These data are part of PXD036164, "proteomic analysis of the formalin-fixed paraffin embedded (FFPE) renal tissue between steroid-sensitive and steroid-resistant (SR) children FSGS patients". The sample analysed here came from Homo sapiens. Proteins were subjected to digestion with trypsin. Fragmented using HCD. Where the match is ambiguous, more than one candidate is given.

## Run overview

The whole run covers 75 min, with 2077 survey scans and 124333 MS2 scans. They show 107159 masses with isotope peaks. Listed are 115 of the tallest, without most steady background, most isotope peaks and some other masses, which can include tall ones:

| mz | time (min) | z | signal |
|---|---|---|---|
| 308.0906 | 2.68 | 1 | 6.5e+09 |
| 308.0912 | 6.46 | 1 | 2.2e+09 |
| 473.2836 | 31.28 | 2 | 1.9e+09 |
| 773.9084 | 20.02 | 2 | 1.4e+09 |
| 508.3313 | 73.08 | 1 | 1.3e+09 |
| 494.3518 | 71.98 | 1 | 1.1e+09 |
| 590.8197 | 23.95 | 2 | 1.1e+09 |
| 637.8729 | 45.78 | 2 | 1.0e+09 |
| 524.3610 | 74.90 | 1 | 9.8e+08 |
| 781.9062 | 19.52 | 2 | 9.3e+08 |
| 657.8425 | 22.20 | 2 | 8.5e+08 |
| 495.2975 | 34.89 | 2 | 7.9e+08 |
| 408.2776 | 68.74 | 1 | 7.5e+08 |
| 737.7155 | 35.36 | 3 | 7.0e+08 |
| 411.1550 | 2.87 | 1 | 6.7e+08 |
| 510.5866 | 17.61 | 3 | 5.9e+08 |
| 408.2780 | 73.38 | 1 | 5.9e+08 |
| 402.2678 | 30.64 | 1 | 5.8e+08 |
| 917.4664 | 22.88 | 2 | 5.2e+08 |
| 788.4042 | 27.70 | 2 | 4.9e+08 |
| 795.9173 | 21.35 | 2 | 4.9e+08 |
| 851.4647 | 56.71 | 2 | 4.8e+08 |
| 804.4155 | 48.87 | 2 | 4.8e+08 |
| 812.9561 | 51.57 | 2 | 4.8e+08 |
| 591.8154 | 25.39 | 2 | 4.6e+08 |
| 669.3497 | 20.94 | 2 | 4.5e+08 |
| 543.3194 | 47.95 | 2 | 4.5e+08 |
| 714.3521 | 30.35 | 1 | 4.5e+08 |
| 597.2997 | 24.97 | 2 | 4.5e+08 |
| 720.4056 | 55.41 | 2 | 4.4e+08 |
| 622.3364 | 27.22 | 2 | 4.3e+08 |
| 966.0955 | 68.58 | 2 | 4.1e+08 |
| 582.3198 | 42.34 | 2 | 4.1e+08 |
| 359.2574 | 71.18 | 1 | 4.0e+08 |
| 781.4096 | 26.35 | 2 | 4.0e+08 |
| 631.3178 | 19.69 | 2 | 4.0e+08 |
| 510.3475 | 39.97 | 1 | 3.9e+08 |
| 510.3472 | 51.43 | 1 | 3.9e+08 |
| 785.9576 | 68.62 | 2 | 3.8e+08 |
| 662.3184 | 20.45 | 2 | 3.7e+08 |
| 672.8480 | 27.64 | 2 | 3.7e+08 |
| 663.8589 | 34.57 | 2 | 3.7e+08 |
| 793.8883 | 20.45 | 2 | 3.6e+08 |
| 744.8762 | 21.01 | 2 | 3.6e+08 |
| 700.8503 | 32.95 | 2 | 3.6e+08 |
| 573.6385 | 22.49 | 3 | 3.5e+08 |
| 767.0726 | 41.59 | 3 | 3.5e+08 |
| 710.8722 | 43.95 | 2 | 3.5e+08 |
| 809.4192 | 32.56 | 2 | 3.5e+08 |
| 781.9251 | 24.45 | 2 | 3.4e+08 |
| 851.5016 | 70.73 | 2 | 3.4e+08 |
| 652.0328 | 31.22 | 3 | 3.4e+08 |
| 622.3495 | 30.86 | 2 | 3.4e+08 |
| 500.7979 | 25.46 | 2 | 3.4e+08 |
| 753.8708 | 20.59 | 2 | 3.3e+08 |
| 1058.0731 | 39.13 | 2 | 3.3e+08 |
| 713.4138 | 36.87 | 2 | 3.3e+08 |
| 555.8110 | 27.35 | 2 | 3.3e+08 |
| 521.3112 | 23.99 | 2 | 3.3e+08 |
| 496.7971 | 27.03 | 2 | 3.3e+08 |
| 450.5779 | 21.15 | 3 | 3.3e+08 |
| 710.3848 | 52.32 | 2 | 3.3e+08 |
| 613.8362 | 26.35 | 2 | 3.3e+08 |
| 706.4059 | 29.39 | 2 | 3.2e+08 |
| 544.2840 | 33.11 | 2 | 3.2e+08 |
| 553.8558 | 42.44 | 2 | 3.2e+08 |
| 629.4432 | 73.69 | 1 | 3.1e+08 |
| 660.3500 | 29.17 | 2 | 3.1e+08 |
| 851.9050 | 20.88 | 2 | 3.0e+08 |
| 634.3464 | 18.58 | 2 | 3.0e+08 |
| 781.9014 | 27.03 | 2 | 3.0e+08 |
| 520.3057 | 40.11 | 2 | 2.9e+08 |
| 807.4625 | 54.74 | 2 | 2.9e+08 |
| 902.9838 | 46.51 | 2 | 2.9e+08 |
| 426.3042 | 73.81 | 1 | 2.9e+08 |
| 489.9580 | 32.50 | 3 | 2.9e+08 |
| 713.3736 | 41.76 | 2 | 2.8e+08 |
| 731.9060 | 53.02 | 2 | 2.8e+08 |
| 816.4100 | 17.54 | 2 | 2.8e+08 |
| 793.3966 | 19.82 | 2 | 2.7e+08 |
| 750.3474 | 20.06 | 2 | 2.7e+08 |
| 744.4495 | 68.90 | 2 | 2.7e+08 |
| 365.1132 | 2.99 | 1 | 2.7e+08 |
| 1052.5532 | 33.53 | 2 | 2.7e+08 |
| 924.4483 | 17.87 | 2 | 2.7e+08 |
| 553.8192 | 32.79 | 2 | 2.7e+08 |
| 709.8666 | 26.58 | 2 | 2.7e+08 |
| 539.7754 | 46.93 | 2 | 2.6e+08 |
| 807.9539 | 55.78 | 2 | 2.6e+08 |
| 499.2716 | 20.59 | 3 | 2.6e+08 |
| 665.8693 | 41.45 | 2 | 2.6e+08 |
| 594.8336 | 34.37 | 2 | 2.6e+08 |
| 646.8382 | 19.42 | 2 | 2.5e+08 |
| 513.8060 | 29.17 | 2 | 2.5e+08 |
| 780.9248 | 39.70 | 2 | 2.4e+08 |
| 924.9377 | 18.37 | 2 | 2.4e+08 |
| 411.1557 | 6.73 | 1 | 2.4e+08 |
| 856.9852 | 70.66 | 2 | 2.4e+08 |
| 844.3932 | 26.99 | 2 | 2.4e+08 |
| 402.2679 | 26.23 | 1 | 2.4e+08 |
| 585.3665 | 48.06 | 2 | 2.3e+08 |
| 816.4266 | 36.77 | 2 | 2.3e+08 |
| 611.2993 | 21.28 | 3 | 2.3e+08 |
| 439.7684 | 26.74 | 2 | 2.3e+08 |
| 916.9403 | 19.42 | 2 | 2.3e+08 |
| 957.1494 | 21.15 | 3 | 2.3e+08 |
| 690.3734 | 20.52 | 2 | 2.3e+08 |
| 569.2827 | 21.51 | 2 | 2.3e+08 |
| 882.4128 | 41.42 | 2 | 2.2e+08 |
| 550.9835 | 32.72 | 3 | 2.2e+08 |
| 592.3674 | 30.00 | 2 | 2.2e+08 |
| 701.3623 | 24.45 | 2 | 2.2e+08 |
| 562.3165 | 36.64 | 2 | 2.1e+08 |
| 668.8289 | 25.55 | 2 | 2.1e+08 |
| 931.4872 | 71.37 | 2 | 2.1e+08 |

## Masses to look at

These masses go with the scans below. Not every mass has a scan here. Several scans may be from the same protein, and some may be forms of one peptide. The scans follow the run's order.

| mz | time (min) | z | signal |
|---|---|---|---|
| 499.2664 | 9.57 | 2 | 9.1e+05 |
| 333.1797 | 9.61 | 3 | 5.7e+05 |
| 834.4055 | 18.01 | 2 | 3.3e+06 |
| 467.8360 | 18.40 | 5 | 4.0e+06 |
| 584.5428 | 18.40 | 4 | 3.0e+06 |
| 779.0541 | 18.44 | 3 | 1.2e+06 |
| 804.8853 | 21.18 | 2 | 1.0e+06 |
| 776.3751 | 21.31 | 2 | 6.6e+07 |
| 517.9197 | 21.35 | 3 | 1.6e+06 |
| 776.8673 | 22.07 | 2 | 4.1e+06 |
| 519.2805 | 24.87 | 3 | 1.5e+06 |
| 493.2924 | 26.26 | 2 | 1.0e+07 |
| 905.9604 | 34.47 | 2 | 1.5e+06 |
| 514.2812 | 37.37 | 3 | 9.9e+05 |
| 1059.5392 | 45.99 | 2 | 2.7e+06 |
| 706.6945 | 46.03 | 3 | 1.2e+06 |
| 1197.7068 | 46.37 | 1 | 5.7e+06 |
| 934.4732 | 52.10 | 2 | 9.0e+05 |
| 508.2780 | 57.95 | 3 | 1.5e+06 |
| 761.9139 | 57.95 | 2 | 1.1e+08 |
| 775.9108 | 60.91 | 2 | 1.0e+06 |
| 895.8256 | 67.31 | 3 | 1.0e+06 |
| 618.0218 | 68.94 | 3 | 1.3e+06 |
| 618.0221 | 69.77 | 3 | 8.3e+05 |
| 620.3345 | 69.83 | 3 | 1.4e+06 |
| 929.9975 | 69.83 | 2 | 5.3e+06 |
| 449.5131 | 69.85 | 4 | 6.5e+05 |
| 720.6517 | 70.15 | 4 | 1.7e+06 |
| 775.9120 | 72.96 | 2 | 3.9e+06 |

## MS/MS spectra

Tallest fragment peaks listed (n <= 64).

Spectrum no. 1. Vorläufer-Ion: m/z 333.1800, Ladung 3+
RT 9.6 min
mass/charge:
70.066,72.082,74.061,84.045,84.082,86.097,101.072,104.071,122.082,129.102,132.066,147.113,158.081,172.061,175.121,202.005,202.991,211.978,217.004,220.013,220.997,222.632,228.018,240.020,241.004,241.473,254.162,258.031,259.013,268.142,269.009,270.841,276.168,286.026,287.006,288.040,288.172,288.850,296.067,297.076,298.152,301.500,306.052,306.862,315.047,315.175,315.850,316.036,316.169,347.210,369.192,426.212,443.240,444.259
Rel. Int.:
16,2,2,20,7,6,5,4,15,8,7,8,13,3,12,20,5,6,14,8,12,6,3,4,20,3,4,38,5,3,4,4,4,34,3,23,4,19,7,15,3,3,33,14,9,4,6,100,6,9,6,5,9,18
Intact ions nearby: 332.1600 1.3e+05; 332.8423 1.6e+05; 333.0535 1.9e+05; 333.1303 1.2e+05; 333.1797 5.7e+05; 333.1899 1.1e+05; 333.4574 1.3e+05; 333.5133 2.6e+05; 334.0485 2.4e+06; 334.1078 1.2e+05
Peak identities: imm(P) (70.066); imm(T) (74.061); imm(Q-NH3) (84.045); imm(Q) (101.072); y1 (175.121); y4^2 (222.632); b2 (254.162); y2 (276.168); y6^2 (315.175); y3 (347.210); b3 (369.192); b4 (426.212); y4 (444.259)
Rank 1: RPDGQPATR (90%)
Protein: Basement membrane-specific heparan sulfate proteoglycan core protein (HSPG2, P98160)

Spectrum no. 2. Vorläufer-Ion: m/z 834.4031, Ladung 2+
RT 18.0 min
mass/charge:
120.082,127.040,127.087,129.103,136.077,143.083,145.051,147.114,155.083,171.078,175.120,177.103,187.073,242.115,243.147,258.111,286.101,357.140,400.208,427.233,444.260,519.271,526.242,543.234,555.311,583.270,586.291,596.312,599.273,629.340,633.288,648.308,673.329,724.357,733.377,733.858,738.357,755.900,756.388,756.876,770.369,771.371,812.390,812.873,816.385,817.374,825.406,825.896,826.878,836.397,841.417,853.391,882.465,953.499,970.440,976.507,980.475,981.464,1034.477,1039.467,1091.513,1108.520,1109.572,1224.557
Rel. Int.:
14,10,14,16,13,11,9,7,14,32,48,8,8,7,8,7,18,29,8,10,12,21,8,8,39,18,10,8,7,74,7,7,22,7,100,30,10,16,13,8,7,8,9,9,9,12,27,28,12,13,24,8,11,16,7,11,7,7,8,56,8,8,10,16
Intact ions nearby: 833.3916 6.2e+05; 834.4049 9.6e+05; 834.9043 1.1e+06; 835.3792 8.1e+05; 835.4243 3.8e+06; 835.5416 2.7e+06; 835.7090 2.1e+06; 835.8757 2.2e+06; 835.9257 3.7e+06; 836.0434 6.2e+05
Peak identities: y1 (175.120); a2 (258.111); b2 (286.101); b3 (357.140); y4-NH3 (427.233); y4 (444.260); y6 (629.340); p-H2O^2 (825.406); p-NH3^2 (825.896); y8 (841.417); b8 (1039.467); b10 (1224.557)
Rank 1: (fo)-EQAWQRPDGQPATR (35%)
Protein: Basement membrane-specific heparan sulfate proteoglycan core protein (HSPG2, P98160), if the peptide is right

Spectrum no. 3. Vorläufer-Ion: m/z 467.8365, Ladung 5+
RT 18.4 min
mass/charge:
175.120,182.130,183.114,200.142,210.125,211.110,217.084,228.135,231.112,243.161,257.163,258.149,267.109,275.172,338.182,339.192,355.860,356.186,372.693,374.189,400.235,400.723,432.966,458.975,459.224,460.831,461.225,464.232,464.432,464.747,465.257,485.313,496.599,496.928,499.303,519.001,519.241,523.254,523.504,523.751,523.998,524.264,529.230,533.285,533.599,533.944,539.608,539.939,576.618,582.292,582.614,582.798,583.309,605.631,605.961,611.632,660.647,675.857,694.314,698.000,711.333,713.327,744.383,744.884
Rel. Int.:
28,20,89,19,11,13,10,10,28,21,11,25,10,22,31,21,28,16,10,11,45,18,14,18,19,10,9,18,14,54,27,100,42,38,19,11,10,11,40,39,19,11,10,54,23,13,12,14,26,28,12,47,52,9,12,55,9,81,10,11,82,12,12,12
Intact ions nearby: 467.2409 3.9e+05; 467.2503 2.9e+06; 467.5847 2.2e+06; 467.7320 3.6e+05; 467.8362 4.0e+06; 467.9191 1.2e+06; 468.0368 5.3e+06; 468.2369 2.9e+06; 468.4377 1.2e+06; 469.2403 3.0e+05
Peak identities: y1 (175.120); a2 (200.142); b2-H2O (210.125); b2-NH3 (211.110); b2 (228.135); b3-H2O (338.182); y9^3 (355.860); b3 (356.186); y7^2 (400.235); p-H2O^5 (464.232); p-NH3^5 (464.432); y8^2 (464.747); y12^3 (496.599); y4 (499.303); y9^2 (533.285); y13^3 (539.608); y13^3 isotope (539.939); y14^3 (582.614); y15^3 (611.632); y16^3 (660.647); y11^2 (675.857); y12^2 (744.383); y12^2 isotope (744.884)
Rank 1: QVQFSEEHWVHESGRPVQR (99%)
Protein: Basement membrane-specific heparan sulfate proteoglycan core protein (HSPG2, P98160)

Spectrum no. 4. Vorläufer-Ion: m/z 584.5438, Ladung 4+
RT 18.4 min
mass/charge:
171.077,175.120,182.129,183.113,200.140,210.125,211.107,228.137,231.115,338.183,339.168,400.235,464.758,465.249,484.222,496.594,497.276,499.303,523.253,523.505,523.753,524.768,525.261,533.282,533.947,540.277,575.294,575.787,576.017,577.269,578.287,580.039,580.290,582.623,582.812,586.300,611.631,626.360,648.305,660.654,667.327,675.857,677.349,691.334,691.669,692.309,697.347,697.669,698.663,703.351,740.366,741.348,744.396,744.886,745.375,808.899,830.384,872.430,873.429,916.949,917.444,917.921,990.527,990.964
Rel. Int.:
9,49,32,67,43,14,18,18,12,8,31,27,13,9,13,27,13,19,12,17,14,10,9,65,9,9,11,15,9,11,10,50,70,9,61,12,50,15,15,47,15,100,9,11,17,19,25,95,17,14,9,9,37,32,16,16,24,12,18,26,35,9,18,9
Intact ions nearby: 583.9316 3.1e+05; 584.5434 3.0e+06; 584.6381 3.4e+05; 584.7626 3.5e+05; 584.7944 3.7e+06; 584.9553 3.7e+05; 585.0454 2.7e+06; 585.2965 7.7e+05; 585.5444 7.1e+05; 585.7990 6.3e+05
The same neutral mass as scan 3, in a different charge state and at about the same time. Shared peaks include that scan's y8^2, y9^2, y11^2, y12^2, y12^3, y14^3, y15^3 and y16^3.
Peak identities: y1 (175.120); a2 (200.140); b2-H2O (210.125); b2-NH3 (211.107); b2 (228.137); b3-H2O (338.183); b3-NH3 (339.168); y7^2 (400.235); y8^2 (464.758); b8-H2O^2 (484.222); y12^3 (496.594); y4 (499.303); y9-NH3^2 (524.768); y9^2 (533.282); p-H2O^4 (580.039); p-NH3^4 (580.290); y14^3 (582.623); y10^2 (582.812); y15^3 (611.631); y16^3 (660.654); y11^2 (675.857); y17^3 (703.351); y12^2 (744.396); y13^2 (808.899); b7-H2O (830.384); y14^2 (873.429); y15^2 (916.949); y15^2 isotope (917.444)
Rank 1: QVQFSEEHWVHESGRPVQR (99%)
Protein: Basement membrane-specific heparan sulfate proteoglycan core protein (HSPG2, P98160)

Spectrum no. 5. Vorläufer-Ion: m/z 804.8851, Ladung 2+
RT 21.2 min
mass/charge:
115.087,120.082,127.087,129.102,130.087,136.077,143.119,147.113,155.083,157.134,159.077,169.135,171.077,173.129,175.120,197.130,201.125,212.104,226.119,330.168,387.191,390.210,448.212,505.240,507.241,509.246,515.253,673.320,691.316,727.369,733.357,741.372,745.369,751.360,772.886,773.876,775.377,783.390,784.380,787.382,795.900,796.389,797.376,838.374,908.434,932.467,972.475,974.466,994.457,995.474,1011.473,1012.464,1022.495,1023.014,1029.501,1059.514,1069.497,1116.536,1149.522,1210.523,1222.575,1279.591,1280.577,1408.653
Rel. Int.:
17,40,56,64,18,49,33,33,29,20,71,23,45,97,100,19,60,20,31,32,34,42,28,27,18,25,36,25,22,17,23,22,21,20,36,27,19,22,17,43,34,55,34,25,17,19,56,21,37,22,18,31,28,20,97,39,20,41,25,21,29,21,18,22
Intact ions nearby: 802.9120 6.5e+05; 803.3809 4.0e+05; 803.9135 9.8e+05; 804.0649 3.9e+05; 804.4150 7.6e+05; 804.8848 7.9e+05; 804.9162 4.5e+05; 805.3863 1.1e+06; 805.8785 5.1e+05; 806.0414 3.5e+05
Peak identities: imm(Y) (136.077); a2 (173.129); y1 (175.120); b2 (201.125); b3 (330.168); y4 (390.210); y5 (505.240); y9^2 (515.253); y9 (1029.501); y10 (1116.536); y11 (1279.591); y12 (1408.653)
Rank 1: SIEYSPQLE(cam)DAGSR (70%)
Protein: Basement membrane-specific heparan sulfate proteoglycan core protein (HSPG2, P98160), if the peptide is right

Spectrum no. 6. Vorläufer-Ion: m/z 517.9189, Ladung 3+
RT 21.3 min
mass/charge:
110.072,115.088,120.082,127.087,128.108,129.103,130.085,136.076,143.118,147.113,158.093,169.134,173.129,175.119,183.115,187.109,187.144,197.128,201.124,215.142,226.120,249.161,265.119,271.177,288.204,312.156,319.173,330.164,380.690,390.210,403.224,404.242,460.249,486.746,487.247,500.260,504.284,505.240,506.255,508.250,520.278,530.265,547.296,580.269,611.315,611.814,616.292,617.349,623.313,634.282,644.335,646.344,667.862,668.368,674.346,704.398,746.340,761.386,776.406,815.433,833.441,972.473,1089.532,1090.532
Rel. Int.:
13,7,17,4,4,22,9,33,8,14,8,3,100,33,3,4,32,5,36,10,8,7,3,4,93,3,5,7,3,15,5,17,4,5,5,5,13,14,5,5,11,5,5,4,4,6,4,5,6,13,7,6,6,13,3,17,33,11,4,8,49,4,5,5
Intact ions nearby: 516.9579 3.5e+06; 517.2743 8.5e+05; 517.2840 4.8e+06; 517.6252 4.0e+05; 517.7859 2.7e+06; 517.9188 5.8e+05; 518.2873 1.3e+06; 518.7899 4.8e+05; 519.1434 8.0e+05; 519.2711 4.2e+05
Peak identities: imm(Y) (136.076); y1-NH3 (158.093); a2 (173.129); y1 (175.119); b2-H2O (183.115); b2 (201.124); b3-H2O (312.156); y3 (319.173); b3 (330.164); y4 (390.210); y9^2 (486.746); y9^2 isotope (487.247); y5 (505.240); y10^2 (530.265); b5 (580.269); y6 (634.282); y9 (972.473)
Rank 1: SIEYSPQLEDAGSR (99%)
Protein: Basement membrane-specific heparan sulfate proteoglycan core protein (HSPG2, P98160)

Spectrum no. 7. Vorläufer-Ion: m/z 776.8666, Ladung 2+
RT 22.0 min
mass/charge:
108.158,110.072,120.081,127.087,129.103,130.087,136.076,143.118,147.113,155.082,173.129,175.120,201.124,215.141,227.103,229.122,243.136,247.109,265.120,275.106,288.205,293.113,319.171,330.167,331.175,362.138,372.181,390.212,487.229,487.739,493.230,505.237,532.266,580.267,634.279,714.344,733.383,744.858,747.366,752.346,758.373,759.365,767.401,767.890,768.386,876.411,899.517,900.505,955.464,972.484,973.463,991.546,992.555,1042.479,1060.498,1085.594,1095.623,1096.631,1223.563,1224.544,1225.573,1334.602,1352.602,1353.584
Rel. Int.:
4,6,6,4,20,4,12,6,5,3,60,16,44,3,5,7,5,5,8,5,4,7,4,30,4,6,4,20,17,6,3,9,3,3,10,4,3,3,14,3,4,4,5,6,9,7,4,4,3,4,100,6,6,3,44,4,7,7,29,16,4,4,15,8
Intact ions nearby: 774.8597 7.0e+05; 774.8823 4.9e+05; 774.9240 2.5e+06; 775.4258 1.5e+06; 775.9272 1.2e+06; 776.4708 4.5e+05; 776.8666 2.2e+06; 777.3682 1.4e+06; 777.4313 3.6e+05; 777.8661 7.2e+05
Relative to scan 6, the neutral mass is about 0.98 Da heavier. The peaks in common include scan 6's b2, b3, b5, y1, y3, y4, y5 and y6. Moved by the same mass, divided by the ion's charge: scan 6's y9 to 973.463, y9^2 to 487.229.
Peak identities: imm(Y) (136.076); a2 (173.129); y1 (175.120); b2 (201.124); int IE-CO (215.141); int PQ(deam) (227.103); int IE (243.136); int EY-CO (265.120); int EY-H2O (275.106); int EY (293.113); y3 (319.171); b3 (330.167); int Q(deam)LE (372.181); y4 (390.212); y9^2 (487.229); b4 (493.230); y5 (505.237); b5 (580.267); y6 (634.279); y7 (747.366); y8 (876.411); y9-H2O (955.464); y9 (973.463); y10-H2O (1042.479); y10 (1060.498); y11 (1223.563); y12-H2O (1334.602); y12 (1352.602)
Rank 1: SIEYSPQ(deam)LEDAGSR (99%)
Protein: Basement membrane-specific heparan sulfate proteoglycan core protein (HSPG2, P98160)

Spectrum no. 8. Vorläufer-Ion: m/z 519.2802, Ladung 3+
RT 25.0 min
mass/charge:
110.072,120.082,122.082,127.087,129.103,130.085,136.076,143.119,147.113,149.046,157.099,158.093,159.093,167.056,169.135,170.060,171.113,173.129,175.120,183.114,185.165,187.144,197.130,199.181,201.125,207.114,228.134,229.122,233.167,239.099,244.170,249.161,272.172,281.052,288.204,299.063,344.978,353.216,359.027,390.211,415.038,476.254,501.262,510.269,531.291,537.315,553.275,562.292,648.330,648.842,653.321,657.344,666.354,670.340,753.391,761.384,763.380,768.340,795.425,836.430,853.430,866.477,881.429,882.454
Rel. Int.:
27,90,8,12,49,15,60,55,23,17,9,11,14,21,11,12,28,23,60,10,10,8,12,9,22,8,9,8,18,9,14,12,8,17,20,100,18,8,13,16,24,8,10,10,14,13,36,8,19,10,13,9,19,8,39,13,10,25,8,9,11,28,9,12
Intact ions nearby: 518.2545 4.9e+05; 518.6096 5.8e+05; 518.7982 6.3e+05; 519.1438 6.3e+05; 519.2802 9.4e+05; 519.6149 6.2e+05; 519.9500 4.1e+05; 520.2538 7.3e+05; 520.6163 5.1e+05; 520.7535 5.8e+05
Peak identities: no ion series assigned
Rank 1: not identified

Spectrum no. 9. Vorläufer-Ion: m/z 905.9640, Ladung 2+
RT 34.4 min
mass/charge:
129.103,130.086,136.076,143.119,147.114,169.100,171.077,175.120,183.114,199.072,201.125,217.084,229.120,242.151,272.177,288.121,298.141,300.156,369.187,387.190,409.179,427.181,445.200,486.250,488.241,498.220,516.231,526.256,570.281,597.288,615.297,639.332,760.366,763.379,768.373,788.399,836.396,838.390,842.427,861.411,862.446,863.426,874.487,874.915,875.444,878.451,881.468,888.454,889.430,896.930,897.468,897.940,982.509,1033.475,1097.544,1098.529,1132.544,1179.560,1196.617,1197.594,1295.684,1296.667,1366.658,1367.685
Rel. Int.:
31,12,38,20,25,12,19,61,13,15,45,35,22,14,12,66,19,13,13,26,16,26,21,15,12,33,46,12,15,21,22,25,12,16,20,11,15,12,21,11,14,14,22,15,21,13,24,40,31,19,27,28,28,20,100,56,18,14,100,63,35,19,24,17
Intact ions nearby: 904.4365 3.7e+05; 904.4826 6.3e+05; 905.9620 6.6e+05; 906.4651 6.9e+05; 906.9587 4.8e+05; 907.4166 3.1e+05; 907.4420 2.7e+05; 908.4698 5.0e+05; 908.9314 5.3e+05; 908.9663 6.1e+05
Peak identities: y1-H2O (129.103); y1-NH3 (130.086); imm(Y) (136.076); y1 (147.114); int SE-H2O (199.072); a2 (201.125); int SE (217.084); b2 (229.120); int SEA (288.121); b3-H2O (298.141); int EAV (300.156); int VSEA (387.190); b4-H2O (427.181); b4 (445.200); a5 (488.241); b5-H2O (498.220); b5 (516.231); b6-H2O (597.288); b6 (615.297); y5 (639.332); y6 (768.373); y7 (881.468); p-H2O^2 (896.930); y8 (982.509); y9 (1097.544); y10-NH3 (1179.560); y10 (1196.617); y11 (1295.684)
Rank 1: EVSEAVVDTLESEYLK (99%)
Protein: Basement membrane-specific heparan sulfate proteoglycan core protein (HSPG2, P98160)

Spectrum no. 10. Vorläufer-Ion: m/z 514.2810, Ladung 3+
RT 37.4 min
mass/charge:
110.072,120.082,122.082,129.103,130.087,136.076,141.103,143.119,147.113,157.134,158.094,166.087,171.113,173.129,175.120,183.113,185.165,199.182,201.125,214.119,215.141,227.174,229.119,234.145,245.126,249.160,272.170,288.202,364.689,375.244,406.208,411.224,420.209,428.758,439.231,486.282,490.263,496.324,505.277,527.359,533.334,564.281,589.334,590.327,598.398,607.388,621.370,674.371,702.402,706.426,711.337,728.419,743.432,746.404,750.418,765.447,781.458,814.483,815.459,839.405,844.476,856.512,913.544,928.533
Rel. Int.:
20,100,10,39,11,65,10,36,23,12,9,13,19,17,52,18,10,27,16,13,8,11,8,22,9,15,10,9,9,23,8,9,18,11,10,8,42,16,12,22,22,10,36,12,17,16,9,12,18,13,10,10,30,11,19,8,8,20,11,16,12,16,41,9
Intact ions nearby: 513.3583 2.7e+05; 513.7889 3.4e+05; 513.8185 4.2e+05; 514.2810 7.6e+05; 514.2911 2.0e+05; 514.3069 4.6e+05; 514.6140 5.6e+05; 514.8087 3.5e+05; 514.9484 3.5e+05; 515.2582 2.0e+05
Peak identities: imm(H) (110.072); imm(F) (120.082); y1-NH3 (158.094); y1 (175.120); y2-NH3 (245.126); b7^2 (420.209); y4 (490.263); b5 (564.281); y5 (589.334); b6 (711.337); b7 (839.405)
Rank 1: PSLHEFQLVDLSR (99%)
Protein: Basement membrane-specific heparan sulfate proteoglycan core protein (HSPG2, P98160)

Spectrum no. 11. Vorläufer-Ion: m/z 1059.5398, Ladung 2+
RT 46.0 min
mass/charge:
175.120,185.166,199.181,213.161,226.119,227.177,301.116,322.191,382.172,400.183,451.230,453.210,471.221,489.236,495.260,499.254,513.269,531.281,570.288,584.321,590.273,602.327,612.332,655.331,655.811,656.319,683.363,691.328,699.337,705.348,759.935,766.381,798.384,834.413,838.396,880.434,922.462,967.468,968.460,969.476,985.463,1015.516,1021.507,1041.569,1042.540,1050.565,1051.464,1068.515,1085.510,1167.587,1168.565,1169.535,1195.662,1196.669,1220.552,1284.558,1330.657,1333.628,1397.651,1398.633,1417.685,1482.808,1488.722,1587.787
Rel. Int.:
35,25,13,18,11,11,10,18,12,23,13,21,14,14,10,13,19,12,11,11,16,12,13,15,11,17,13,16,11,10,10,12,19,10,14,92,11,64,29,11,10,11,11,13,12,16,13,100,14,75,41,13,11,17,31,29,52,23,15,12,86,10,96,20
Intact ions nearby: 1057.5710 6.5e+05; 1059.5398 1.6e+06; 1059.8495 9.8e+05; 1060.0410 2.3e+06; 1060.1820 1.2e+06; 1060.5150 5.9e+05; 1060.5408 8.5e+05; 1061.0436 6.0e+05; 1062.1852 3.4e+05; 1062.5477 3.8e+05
Peak identities: y1 (175.120); a2 (185.166); b2 (213.161); int PQ (226.119); y2 (322.191); y3 (451.230); b6-H2O (513.269); b6 (531.281); b7-H2O (612.332); y5 (655.331); y7 (880.434); y8 (967.468); b11 (1050.565); y9 (1068.515); y10 (1167.587); y11 (1330.657); y12 (1417.685); y13 (1488.722); y14 (1587.787)
Rank 1: VISSGSVASYVTSPQGFQ(deam)FR (98%)
Protein: Basement membrane-specific heparan sulfate proteoglycan core protein (HSPG2, P98160)

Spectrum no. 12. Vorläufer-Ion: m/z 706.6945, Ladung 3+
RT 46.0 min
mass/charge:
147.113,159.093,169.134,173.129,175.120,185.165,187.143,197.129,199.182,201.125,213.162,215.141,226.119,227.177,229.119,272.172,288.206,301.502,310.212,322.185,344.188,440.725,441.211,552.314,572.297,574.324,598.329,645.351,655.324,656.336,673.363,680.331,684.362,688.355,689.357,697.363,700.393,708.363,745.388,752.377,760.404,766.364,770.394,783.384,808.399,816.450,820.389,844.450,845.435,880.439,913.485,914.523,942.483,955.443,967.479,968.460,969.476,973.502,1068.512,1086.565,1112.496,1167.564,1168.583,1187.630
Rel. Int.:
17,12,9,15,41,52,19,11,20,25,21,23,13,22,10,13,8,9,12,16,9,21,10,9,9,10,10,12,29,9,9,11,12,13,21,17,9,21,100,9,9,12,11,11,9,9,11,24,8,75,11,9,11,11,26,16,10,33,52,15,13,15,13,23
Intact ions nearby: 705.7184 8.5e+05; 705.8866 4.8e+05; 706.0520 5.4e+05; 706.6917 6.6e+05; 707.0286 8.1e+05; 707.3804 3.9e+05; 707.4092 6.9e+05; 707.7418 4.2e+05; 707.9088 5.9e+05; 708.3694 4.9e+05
The same neutral mass as scan 11, in a different charge state and at about the same time. The peaks in common include scan 11's b2, y1, y2, y5, y7, y8, y9 and y10.
Peak identities: y1 (175.120); a2 (185.165); b2 (213.162); y3^2 (226.119); y2 (322.185); y7^2 (440.725); y5 (655.324); y6-NH3 (766.364); b9-H2O (770.394); y6 (783.384); y7 (880.439); y8 (967.479); y9 (1068.512); y10 (1167.564)
Rank 1: VISSGSVASYVTSPQGFQ(deam)FR (95%)
Protein: Basement membrane-specific heparan sulfate proteoglycan core protein (HSPG2, P98160)

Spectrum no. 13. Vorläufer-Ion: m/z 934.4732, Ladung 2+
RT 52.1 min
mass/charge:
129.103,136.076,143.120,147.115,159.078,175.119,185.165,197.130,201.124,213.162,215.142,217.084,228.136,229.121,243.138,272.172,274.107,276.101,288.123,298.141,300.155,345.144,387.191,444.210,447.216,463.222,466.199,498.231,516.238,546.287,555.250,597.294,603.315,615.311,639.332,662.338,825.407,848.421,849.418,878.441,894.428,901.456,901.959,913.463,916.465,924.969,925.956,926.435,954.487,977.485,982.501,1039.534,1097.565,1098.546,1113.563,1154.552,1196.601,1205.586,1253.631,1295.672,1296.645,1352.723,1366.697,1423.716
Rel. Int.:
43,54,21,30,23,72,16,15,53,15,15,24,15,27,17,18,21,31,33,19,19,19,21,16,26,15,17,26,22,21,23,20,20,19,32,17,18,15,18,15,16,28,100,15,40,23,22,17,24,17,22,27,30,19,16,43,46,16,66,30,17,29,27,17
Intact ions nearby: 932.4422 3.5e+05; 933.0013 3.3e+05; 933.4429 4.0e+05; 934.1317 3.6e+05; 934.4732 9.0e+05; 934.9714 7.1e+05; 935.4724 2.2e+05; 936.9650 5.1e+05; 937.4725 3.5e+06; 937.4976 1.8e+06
Compared with scan 9, the neutral mass is about 57.02 Da heavier. The peaks in common include that scan's b2, b5, y1 and y5. Moved by the same mass: scan 9's y6 to 825.407, y8 to 1039.534, y9 to 1154.552, y10 to 1253.631.
Peak identities: y1-H2O (129.103); imm(Y) (136.076); y1 (147.115); a2 (201.124); b2 (229.121); int SEA (288.123); b3-H2O (298.141); int EAV (300.155); int LE(cam)S (387.191); b5 (516.238); b6-H2O (597.294); y5 (639.332); y6 (825.407); p-NH3^2 (925.956); y8 (1039.534); y9 (1154.552); y10 (1253.631); y12 (1423.716)
Rank 1: EVSEAVVDTLE(cam)SEYLK (70%)
Protein: Basement membrane-specific heparan sulfate proteoglycan core protein (HSPG2, P98160), if the peptide is right

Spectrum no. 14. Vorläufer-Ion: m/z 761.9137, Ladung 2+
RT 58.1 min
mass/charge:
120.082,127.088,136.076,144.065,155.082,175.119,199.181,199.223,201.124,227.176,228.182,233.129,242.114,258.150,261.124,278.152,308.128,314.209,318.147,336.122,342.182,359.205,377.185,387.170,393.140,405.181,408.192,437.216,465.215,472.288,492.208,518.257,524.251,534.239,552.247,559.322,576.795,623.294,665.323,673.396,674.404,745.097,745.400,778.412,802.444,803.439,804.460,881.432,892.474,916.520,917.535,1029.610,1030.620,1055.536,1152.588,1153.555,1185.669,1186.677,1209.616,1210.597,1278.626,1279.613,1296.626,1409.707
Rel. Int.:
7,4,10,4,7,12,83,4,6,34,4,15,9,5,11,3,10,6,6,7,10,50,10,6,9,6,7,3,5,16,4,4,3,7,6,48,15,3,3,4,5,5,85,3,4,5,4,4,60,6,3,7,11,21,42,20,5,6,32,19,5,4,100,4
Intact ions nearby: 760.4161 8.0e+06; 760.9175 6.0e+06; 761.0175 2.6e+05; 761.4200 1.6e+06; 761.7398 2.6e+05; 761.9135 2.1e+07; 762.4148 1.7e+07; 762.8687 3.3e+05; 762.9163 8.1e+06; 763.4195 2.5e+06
Peak identities: imm(F) (120.082); int GP-CO (127.088); imm(Y) (136.076); int GP (155.082); y1 (175.119); a2 (199.181); int LS (201.124); b2 (227.176); int PY-CO (233.129); int SGP (242.114); int PY (261.124); b3 (314.209); int GPY (318.147); y3-NH3 (342.182); y3 (359.205); int SGPY (405.181); int PYF (408.192); int GPYF (465.215); y4 (472.288); y5 (559.322); y9^2 (576.795); y6 (745.400); b7 (778.412); y7 (892.474); y8 (1055.536); y9 (1152.588); y10 (1209.616); y11-H2O (1278.626); y11-NH3 (1279.613); y11 (1296.626); y12 (1409.707)
Rank 1: LLSGPYFWSLPSR (99%)
Protein: Basement membrane-specific heparan sulfate proteoglycan core protein (HSPG2, P98160)

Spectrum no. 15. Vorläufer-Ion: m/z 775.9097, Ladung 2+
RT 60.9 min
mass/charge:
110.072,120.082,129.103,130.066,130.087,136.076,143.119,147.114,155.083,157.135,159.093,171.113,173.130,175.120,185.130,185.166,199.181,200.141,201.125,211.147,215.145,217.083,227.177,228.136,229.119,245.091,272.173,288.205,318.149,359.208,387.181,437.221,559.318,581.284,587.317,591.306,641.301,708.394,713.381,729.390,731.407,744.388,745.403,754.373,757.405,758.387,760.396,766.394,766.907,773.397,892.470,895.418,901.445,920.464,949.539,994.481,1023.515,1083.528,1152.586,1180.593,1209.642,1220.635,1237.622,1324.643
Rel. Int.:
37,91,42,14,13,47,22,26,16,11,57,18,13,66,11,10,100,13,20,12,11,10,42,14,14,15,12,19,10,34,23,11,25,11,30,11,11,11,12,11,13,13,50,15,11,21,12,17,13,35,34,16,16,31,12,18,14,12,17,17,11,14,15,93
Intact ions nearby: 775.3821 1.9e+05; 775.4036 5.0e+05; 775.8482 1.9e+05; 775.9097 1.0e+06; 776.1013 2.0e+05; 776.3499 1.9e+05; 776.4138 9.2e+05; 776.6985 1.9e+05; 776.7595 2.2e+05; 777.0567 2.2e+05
Against scan 14, the neutral mass is about 27.99 Da heavier. Shared peaks include that scan's b2, y1 and y3. Shifted by that mass: that scan's y5 to 587.317, y6 to 773.397, y7 to 920.464, y8 to 1083.528, y9 to 1180.593.
Peak identities: imm(F) (120.082); imm(Y) (136.076); int GP (155.083); imm(W) (159.093); int LS-CO (173.130); y1 (175.120); a2 (199.181); int LS (201.125); int LP (211.147); b2 (227.177); int S(fo)L (229.119); int GPY (318.149); y3 (359.208); y5 (587.317); b7-H2O (760.396); p-H2O^2 (766.907); y6 (773.397); y7 (920.464); y8 (1083.528); y9 (1180.593); y10 (1237.622); y11 (1324.643)
Rank 1: LLSGPYFWS(fo)LPSR (85%)
Protein: Basement membrane-specific heparan sulfate proteoglycan core protein (HSPG2, P98160)

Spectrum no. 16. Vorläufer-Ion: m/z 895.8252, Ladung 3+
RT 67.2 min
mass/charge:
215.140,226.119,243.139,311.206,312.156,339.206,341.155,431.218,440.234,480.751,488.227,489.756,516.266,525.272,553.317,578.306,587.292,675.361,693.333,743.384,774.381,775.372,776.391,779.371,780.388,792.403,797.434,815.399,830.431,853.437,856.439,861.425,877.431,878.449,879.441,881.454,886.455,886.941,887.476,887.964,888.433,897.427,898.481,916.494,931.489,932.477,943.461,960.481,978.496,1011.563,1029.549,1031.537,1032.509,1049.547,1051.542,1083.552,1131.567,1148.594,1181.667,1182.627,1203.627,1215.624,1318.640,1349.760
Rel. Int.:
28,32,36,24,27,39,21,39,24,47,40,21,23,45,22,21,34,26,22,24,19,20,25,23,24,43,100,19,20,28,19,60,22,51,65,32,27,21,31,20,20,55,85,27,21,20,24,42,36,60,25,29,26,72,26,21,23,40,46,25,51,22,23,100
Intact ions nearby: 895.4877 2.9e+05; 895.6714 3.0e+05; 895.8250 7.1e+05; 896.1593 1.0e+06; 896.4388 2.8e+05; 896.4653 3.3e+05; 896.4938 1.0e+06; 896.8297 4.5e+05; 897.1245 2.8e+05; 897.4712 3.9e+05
Peak identities: int IT (215.140); int PAG (226.119); int PAGL (339.206); y3 (341.155); b8-H2O^2 (431.218); b9-H2O^2 (480.751); y4 (488.227); b9^2 (489.756); b10-H2O^2 (516.266); b10^2 (525.272); b5 (578.306); y5 (587.292); b6 (693.333); b7-H2O (774.381); b7-NH3 (775.372); b7 (792.403); y7 (797.434); b8-H2O (861.425); b8 (879.441); y8-NH3 (881.454); y8 (898.481); b9-H2O (960.481); b9 (978.496); y9 (1011.563); b10-H2O (1031.537); b10-NH3 (1032.509); b10 (1049.547); b11-NH3 (1131.567); b11 (1148.594); y11 (1181.667); y13 (1349.760)
Rank 1: QNHVVDVSVAVSTPAGLITPIVFNAH (99%)
Protein: Dihydrolipoyllysine-residue acetyltransferase component of pyruvate dehydrogenase complex, mitochondrial (DLAT, P10515)

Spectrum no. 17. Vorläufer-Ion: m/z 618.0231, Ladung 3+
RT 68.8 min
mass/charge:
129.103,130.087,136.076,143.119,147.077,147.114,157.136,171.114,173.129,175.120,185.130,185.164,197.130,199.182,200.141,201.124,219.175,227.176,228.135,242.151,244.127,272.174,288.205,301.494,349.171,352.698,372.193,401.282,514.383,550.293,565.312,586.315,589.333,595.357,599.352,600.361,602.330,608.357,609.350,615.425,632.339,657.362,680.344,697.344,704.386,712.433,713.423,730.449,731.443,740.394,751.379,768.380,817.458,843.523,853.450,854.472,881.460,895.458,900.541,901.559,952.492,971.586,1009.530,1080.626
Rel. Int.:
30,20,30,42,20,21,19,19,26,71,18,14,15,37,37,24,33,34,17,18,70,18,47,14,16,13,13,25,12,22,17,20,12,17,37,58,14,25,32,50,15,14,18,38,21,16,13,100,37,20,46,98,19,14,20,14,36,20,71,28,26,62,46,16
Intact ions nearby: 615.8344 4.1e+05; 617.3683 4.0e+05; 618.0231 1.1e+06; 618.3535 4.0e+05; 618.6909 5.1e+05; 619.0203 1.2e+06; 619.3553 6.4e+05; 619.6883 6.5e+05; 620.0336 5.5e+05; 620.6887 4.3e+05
Peak identities: y1 (175.120); int LAG (242.151); y2 (288.205); b5^2 (349.171); y3 (401.282); b4 (550.293); y5 (615.425); b5 (697.344); y6-H2O (712.433); y6-NH3 (713.423); y6 (730.449); b6 (768.380); b7-CH4SO (817.458); y7 (843.523); b7 (881.460); y8 (900.541); b8 (952.492); y9 (971.586); b9 (1009.530)
Rank 1: EH(cam)LLM(ox)ALAGIDTLLIR (50%); E(cam)HLLM(ox)ALAGIDTLLIR (10%); (cam)-EHLLM(ox)ALAGIDTLLIR (10%)
Protein: Basement membrane-specific heparan sulfate proteoglycan core protein (HSPG2, P98160), if the peptide is right

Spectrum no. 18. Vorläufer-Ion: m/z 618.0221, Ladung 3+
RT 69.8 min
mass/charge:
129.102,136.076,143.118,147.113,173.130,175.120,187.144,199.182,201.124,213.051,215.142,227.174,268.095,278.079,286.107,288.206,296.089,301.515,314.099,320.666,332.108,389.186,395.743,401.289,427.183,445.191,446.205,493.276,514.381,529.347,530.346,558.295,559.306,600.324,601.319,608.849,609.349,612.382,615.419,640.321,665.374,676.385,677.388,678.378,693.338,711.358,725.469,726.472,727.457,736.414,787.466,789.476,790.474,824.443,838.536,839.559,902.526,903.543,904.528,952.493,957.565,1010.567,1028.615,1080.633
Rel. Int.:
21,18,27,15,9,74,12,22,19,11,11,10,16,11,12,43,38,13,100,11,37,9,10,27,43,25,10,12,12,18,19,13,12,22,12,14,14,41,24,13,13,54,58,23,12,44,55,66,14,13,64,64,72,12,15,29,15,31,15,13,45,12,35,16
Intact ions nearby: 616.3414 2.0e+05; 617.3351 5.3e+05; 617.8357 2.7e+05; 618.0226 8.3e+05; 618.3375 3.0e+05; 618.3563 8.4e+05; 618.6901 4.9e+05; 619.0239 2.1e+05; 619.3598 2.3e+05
Peak identities: y1 (175.120); y2 (288.206); b5^2 (320.666); y3 (401.289); b4 (493.276); y4 (514.381); y5 (615.419); b5 (640.321); b6-H2O (693.338); b6 (711.358); y6 (787.466); b7 (824.443); b9 (952.493); y8 (957.565); y9 (1028.615)
Rank 1: EHLLM(ox)ALAGID(cam)TLLIR (90%)
Protein: Basement membrane-specific heparan sulfate proteoglycan core protein (HSPG2, P98160)

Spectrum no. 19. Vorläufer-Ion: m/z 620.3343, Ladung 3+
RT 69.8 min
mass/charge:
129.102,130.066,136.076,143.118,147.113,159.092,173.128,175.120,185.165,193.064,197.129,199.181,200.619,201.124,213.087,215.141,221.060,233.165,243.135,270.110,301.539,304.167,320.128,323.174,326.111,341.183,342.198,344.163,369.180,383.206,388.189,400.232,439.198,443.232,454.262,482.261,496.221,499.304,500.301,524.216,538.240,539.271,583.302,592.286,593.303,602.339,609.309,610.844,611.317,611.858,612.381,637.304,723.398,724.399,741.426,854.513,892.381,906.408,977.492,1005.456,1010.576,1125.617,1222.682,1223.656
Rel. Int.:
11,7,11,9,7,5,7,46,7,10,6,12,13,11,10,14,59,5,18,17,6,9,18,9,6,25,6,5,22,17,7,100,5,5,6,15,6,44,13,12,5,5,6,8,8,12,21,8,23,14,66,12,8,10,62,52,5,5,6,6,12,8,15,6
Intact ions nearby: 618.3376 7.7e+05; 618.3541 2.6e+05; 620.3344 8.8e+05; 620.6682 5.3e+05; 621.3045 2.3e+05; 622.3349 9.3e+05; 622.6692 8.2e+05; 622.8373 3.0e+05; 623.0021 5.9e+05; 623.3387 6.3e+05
Peak identities: y1 (175.120); a2 (193.064); int VP (197.129); y3^2 (200.619); int PD (213.087); int LE-CO (215.141); b2 (221.060); int LE (243.135); int PDG (270.110); int VFG (304.167); b3 (320.128); int PDGV (369.180); y3-NH3 (383.206); y3 (400.232); int PDGVL (482.261); a5 (496.221); y4 (499.304); b5 (524.216); a6 (609.309); y5 (612.381); b6 (637.304); y6-NH3 (724.399); y6 (741.426); y7 (854.513); b9 (906.408); y10 (1125.617); y11 (1222.682)
Rank 1: GM(diox)VFGIPDGVLELVPQR (90%)
Protein: Basement membrane-specific heparan sulfate proteoglycan core protein (HSPG2, P98160)

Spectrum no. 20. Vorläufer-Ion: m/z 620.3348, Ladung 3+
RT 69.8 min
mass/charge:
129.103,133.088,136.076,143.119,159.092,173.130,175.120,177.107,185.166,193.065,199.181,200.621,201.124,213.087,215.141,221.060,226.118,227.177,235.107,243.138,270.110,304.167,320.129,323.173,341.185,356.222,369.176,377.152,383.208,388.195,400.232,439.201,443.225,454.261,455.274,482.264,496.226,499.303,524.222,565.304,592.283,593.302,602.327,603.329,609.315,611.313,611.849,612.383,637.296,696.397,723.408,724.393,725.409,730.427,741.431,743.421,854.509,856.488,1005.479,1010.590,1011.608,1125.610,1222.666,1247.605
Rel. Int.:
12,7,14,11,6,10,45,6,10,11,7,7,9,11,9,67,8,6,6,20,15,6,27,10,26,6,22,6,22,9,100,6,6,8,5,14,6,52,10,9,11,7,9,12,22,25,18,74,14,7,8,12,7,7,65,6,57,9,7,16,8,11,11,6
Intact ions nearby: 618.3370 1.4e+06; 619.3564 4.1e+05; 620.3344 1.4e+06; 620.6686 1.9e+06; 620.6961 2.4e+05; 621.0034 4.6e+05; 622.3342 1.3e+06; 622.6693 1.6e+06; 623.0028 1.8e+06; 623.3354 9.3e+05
Same precursor as scan 19 and at about the same time. Shared peaks include scan 19's y3, y3^2, y4, y5, y6, y7, y10 and y11.
Peak identities: y1 (175.120); a2 (193.065); y3^2 (200.621); int PD (213.087); b2 (221.060); int PQ (226.118); int PDG (270.110); int VFG (304.167); b3 (320.129); int LEL (356.222); int PDGV (369.176); y3-NH3 (383.208); y3 (400.232); y4-NH3 (482.264); a5 (496.226); y4 (499.303); b5 (524.222); y11-NH3^2 (603.329); y11^2 (611.849); y5 (612.383); b6 (637.296); y6-H2O (723.408); y6-NH3 (724.393); y6 (741.431); y7 (854.509); b10 (1005.479); y9 (1010.590); y10 (1125.610); y11 (1222.666); b12 (1247.605)
Rank 1: GM(diox)VFGIPDGVLELVPQR (90%)
Protein: Basement membrane-specific heparan sulfate proteoglycan core protein (HSPG2, P98160)

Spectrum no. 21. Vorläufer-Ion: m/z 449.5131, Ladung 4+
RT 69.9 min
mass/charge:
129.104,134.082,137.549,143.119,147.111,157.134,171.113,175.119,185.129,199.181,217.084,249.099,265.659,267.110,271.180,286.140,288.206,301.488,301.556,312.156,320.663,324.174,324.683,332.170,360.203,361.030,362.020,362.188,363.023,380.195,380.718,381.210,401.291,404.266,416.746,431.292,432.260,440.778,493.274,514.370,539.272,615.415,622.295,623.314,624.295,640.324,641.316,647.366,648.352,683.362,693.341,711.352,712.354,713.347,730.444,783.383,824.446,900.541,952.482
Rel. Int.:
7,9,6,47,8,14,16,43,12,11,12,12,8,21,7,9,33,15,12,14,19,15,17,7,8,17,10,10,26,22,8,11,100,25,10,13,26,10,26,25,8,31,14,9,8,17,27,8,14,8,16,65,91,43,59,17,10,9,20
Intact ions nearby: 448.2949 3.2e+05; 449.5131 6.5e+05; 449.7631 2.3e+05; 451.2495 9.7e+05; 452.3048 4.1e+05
Against scan 18, the neutral mass is about 57.02 Da lighter. The peaks in common include that scan's b6, b7, b9, y1, y2, y3, y4 and y5. Shifted by that mass: scan 18's y6 to 730.444, y8 to 900.541.
Peak identities: int GI-CO (143.119); int AL-CO (157.134); int GI (171.113); y1 (175.119); int AL (185.129); int DT (217.084); b2-H2O (249.099); b2 (267.110); y2-NH3 (271.180); int GID (286.140); y2 (288.206); b5^2 (320.663); b3-H2O (362.188); b3 (380.195); y3 (401.291); b4 (493.274); y4 (514.370); y5 (615.415); b5-H2O (622.295); b5 (640.324); a6 (683.362); b6-H2O (693.341); b6 (711.352); y6 (730.444); b7 (824.446); y8 (900.541); b9 (952.482)
Rank 1: EHLLM(ox)ALAGIDTLLIR (99%)
Protein: Basement membrane-specific heparan sulfate proteoglycan core protein (HSPG2, P98160)

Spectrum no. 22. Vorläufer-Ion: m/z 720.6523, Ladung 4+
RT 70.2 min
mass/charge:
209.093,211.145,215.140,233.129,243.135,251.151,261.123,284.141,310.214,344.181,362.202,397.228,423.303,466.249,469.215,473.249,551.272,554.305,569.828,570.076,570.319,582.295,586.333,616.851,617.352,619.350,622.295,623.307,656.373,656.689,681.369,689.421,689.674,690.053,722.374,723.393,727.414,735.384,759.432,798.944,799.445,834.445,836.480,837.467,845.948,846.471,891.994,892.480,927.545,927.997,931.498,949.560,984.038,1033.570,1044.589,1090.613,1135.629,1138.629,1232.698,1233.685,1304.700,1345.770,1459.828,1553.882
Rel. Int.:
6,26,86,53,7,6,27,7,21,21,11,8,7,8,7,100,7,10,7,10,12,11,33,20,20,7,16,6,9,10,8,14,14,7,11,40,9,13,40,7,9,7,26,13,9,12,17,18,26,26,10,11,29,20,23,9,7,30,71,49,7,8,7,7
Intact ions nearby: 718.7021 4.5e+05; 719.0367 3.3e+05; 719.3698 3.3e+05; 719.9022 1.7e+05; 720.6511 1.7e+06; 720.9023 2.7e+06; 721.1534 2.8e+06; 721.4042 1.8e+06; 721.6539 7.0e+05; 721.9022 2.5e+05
Peak identities: int PL (211.145); b2 (215.140); int PY-CO (233.129); int LE (243.135); int LH (251.151); int PY (261.123); int PW (284.141); int PLV (310.214); b3 (344.181); y7^2 (362.202); int IPW (397.228); y5 (473.249); y6 (586.333); y11^2 (616.851); y11^2 isotope (617.352); y7 (723.393); y21^3 (759.432); y14^2 (798.944); y14^2 isotope (799.445); y8 (836.480); y9 (949.560); y18^2 (984.038); y19^2 (1033.570); y10 (1135.629); y21^2 (1138.629); y11 (1232.698); y12 (1345.770); y13 (1459.828)
Rank 1: TLEPYPLVIAGEHNIPWLLHLPGSGR (99%)
Protein: Gamma-glutamylaminecyclotransferase (GGACT, Q9BVM4)

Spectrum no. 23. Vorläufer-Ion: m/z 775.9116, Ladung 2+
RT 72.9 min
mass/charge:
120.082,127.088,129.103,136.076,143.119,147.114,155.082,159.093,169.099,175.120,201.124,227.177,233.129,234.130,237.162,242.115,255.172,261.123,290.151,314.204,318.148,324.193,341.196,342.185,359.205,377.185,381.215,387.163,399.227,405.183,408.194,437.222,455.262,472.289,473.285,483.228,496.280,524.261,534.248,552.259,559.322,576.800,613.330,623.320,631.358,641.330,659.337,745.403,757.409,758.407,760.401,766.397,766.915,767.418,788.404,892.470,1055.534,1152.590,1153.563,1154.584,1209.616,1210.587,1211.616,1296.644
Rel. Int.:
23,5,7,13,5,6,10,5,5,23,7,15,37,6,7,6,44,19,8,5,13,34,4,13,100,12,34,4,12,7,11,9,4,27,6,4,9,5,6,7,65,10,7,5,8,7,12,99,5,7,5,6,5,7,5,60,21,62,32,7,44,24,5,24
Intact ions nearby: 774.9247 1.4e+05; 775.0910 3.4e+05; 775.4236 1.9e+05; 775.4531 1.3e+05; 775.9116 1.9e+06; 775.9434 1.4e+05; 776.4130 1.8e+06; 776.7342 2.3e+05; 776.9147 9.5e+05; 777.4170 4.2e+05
Compared with scan 14, this peptide measures about 28.00 Da heavier. Shared peaks include that scan's y5, y6, y7, y8, y9, y9^2, y10 and y11. Moved by the same mass: scan 14's b2 to 255.172.
Peak identities: imm(F) (120.082); int GP-CO (127.088); imm(Y) (136.076); int GP (155.082); imm(W) (159.093); y1 (175.120); int LS (201.124); a2 (227.177); int PY-CO (233.129); b2-H2O (237.162); int SGP (242.115); b2 (255.172); int PY (261.123); a3 (314.204); int GPY (318.148); b3-H2O (324.193); y3-H2O (341.196); y3 (359.205); b4-H2O (381.215); b4 (399.227); int PYF (408.194); y4-NH3 (455.262); y4 (472.289); b5 (496.280); y5 (559.322); y9^2 (576.800); b6-H2O (641.330); b6 (659.337); y6 (745.403); b7-H2O (788.404); y7 (892.470); y8 (1055.534); y9 (1152.590); y10 (1209.616); y11 (1296.644)
Rank 1: (fo)-LLSGPYFWSLPSR (85%)
Protein: Basement membrane-specific heparan sulfate proteoglycan core protein (HSPG2, P98160)

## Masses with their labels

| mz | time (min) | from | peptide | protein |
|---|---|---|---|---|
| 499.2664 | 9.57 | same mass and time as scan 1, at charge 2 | RPDGQPATR | HSPG2 |
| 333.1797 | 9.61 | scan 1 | RPDGQPATR | HSPG2 |
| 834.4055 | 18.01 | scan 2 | (fo)-EQAWQRPDGQPATR (only a guess) | HSPG2, if the peptide is right |
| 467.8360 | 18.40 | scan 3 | QVQFSEEHWVHESGRPVQR | HSPG2 |
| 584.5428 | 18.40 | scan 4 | QVQFSEEHWVHESGRPVQR | HSPG2 |
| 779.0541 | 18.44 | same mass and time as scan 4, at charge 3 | QVQFSEEHWVHESGRPVQR | HSPG2 |
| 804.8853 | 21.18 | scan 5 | SIEYSPQLE(cam)DAGSR (uncertain) | HSPG2, if the peptide is right |
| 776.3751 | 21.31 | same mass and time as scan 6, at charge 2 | SIEYSPQLEDAGSR | HSPG2 |
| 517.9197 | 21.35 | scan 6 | SIEYSPQLEDAGSR | HSPG2 |
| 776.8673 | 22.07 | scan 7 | SIEYSPQ(deam)LEDAGSR | HSPG2 |
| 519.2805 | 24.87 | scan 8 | unassigned | - |
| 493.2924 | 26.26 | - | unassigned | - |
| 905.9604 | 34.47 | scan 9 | EVSEAVVDTLESEYLK | HSPG2 |
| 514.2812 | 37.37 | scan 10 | PSLHEFQLVDLSR | HSPG2 |
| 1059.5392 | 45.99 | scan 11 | VISSGSVASYVTSPQGFQ(deam)FR | HSPG2 |
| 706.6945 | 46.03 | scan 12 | VISSGSVASYVTSPQGFQ(deam)FR | HSPG2 |
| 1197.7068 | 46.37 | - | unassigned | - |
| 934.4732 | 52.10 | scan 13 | EVSEAVVDTLE(cam)SEYLK (uncertain) | HSPG2, if the peptide is right |
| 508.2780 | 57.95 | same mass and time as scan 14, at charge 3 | LLSGPYFWSLPSR | HSPG2 |
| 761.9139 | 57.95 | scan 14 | LLSGPYFWSLPSR | HSPG2 |
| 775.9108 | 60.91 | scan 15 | LLSGPYFWS(fo)LPSR | HSPG2 |
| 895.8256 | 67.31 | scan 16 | QNHVVDVSVAVSTPAGLITPIVFNAH | DLAT |
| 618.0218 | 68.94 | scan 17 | EH(cam)LLM(ox)ALAGIDTLLIR (only a guess) | HSPG2, if the peptide is right |
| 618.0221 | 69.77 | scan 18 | EHLLM(ox)ALAGID(cam)TLLIR | HSPG2 |
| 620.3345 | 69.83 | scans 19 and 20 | GM(diox)VFGIPDGVLELVPQR | HSPG2 |
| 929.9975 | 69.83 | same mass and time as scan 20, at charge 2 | GM(diox)VFGIPDGVLELVPQR | HSPG2 |
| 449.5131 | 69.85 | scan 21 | EHLLM(ox)ALAGIDTLLIR | HSPG2 |
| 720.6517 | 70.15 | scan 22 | TLEPYPLVIAGEHNIPWLLHLPGSGR | GGACT |
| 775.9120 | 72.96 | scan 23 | (fo)-LLSGPYFWSLPSR | HSPG2 |

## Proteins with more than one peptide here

- Scans 1, 3, 4, 6, 7, 9, 10, 11, 12, 14, 15, 18, 19, 20, 21 and 23: 9 peptides of Basement membrane-specific heparan sulfate proteoglycan core protein (HSPG2, P98160). These scans cover residues 93-106, 110-125, 168-187, 486-502, 575-587, 661-679, 984-996 and 1066-1090 of its 4391 residues. Scans 2, 5, 13 and 17 may belong here too.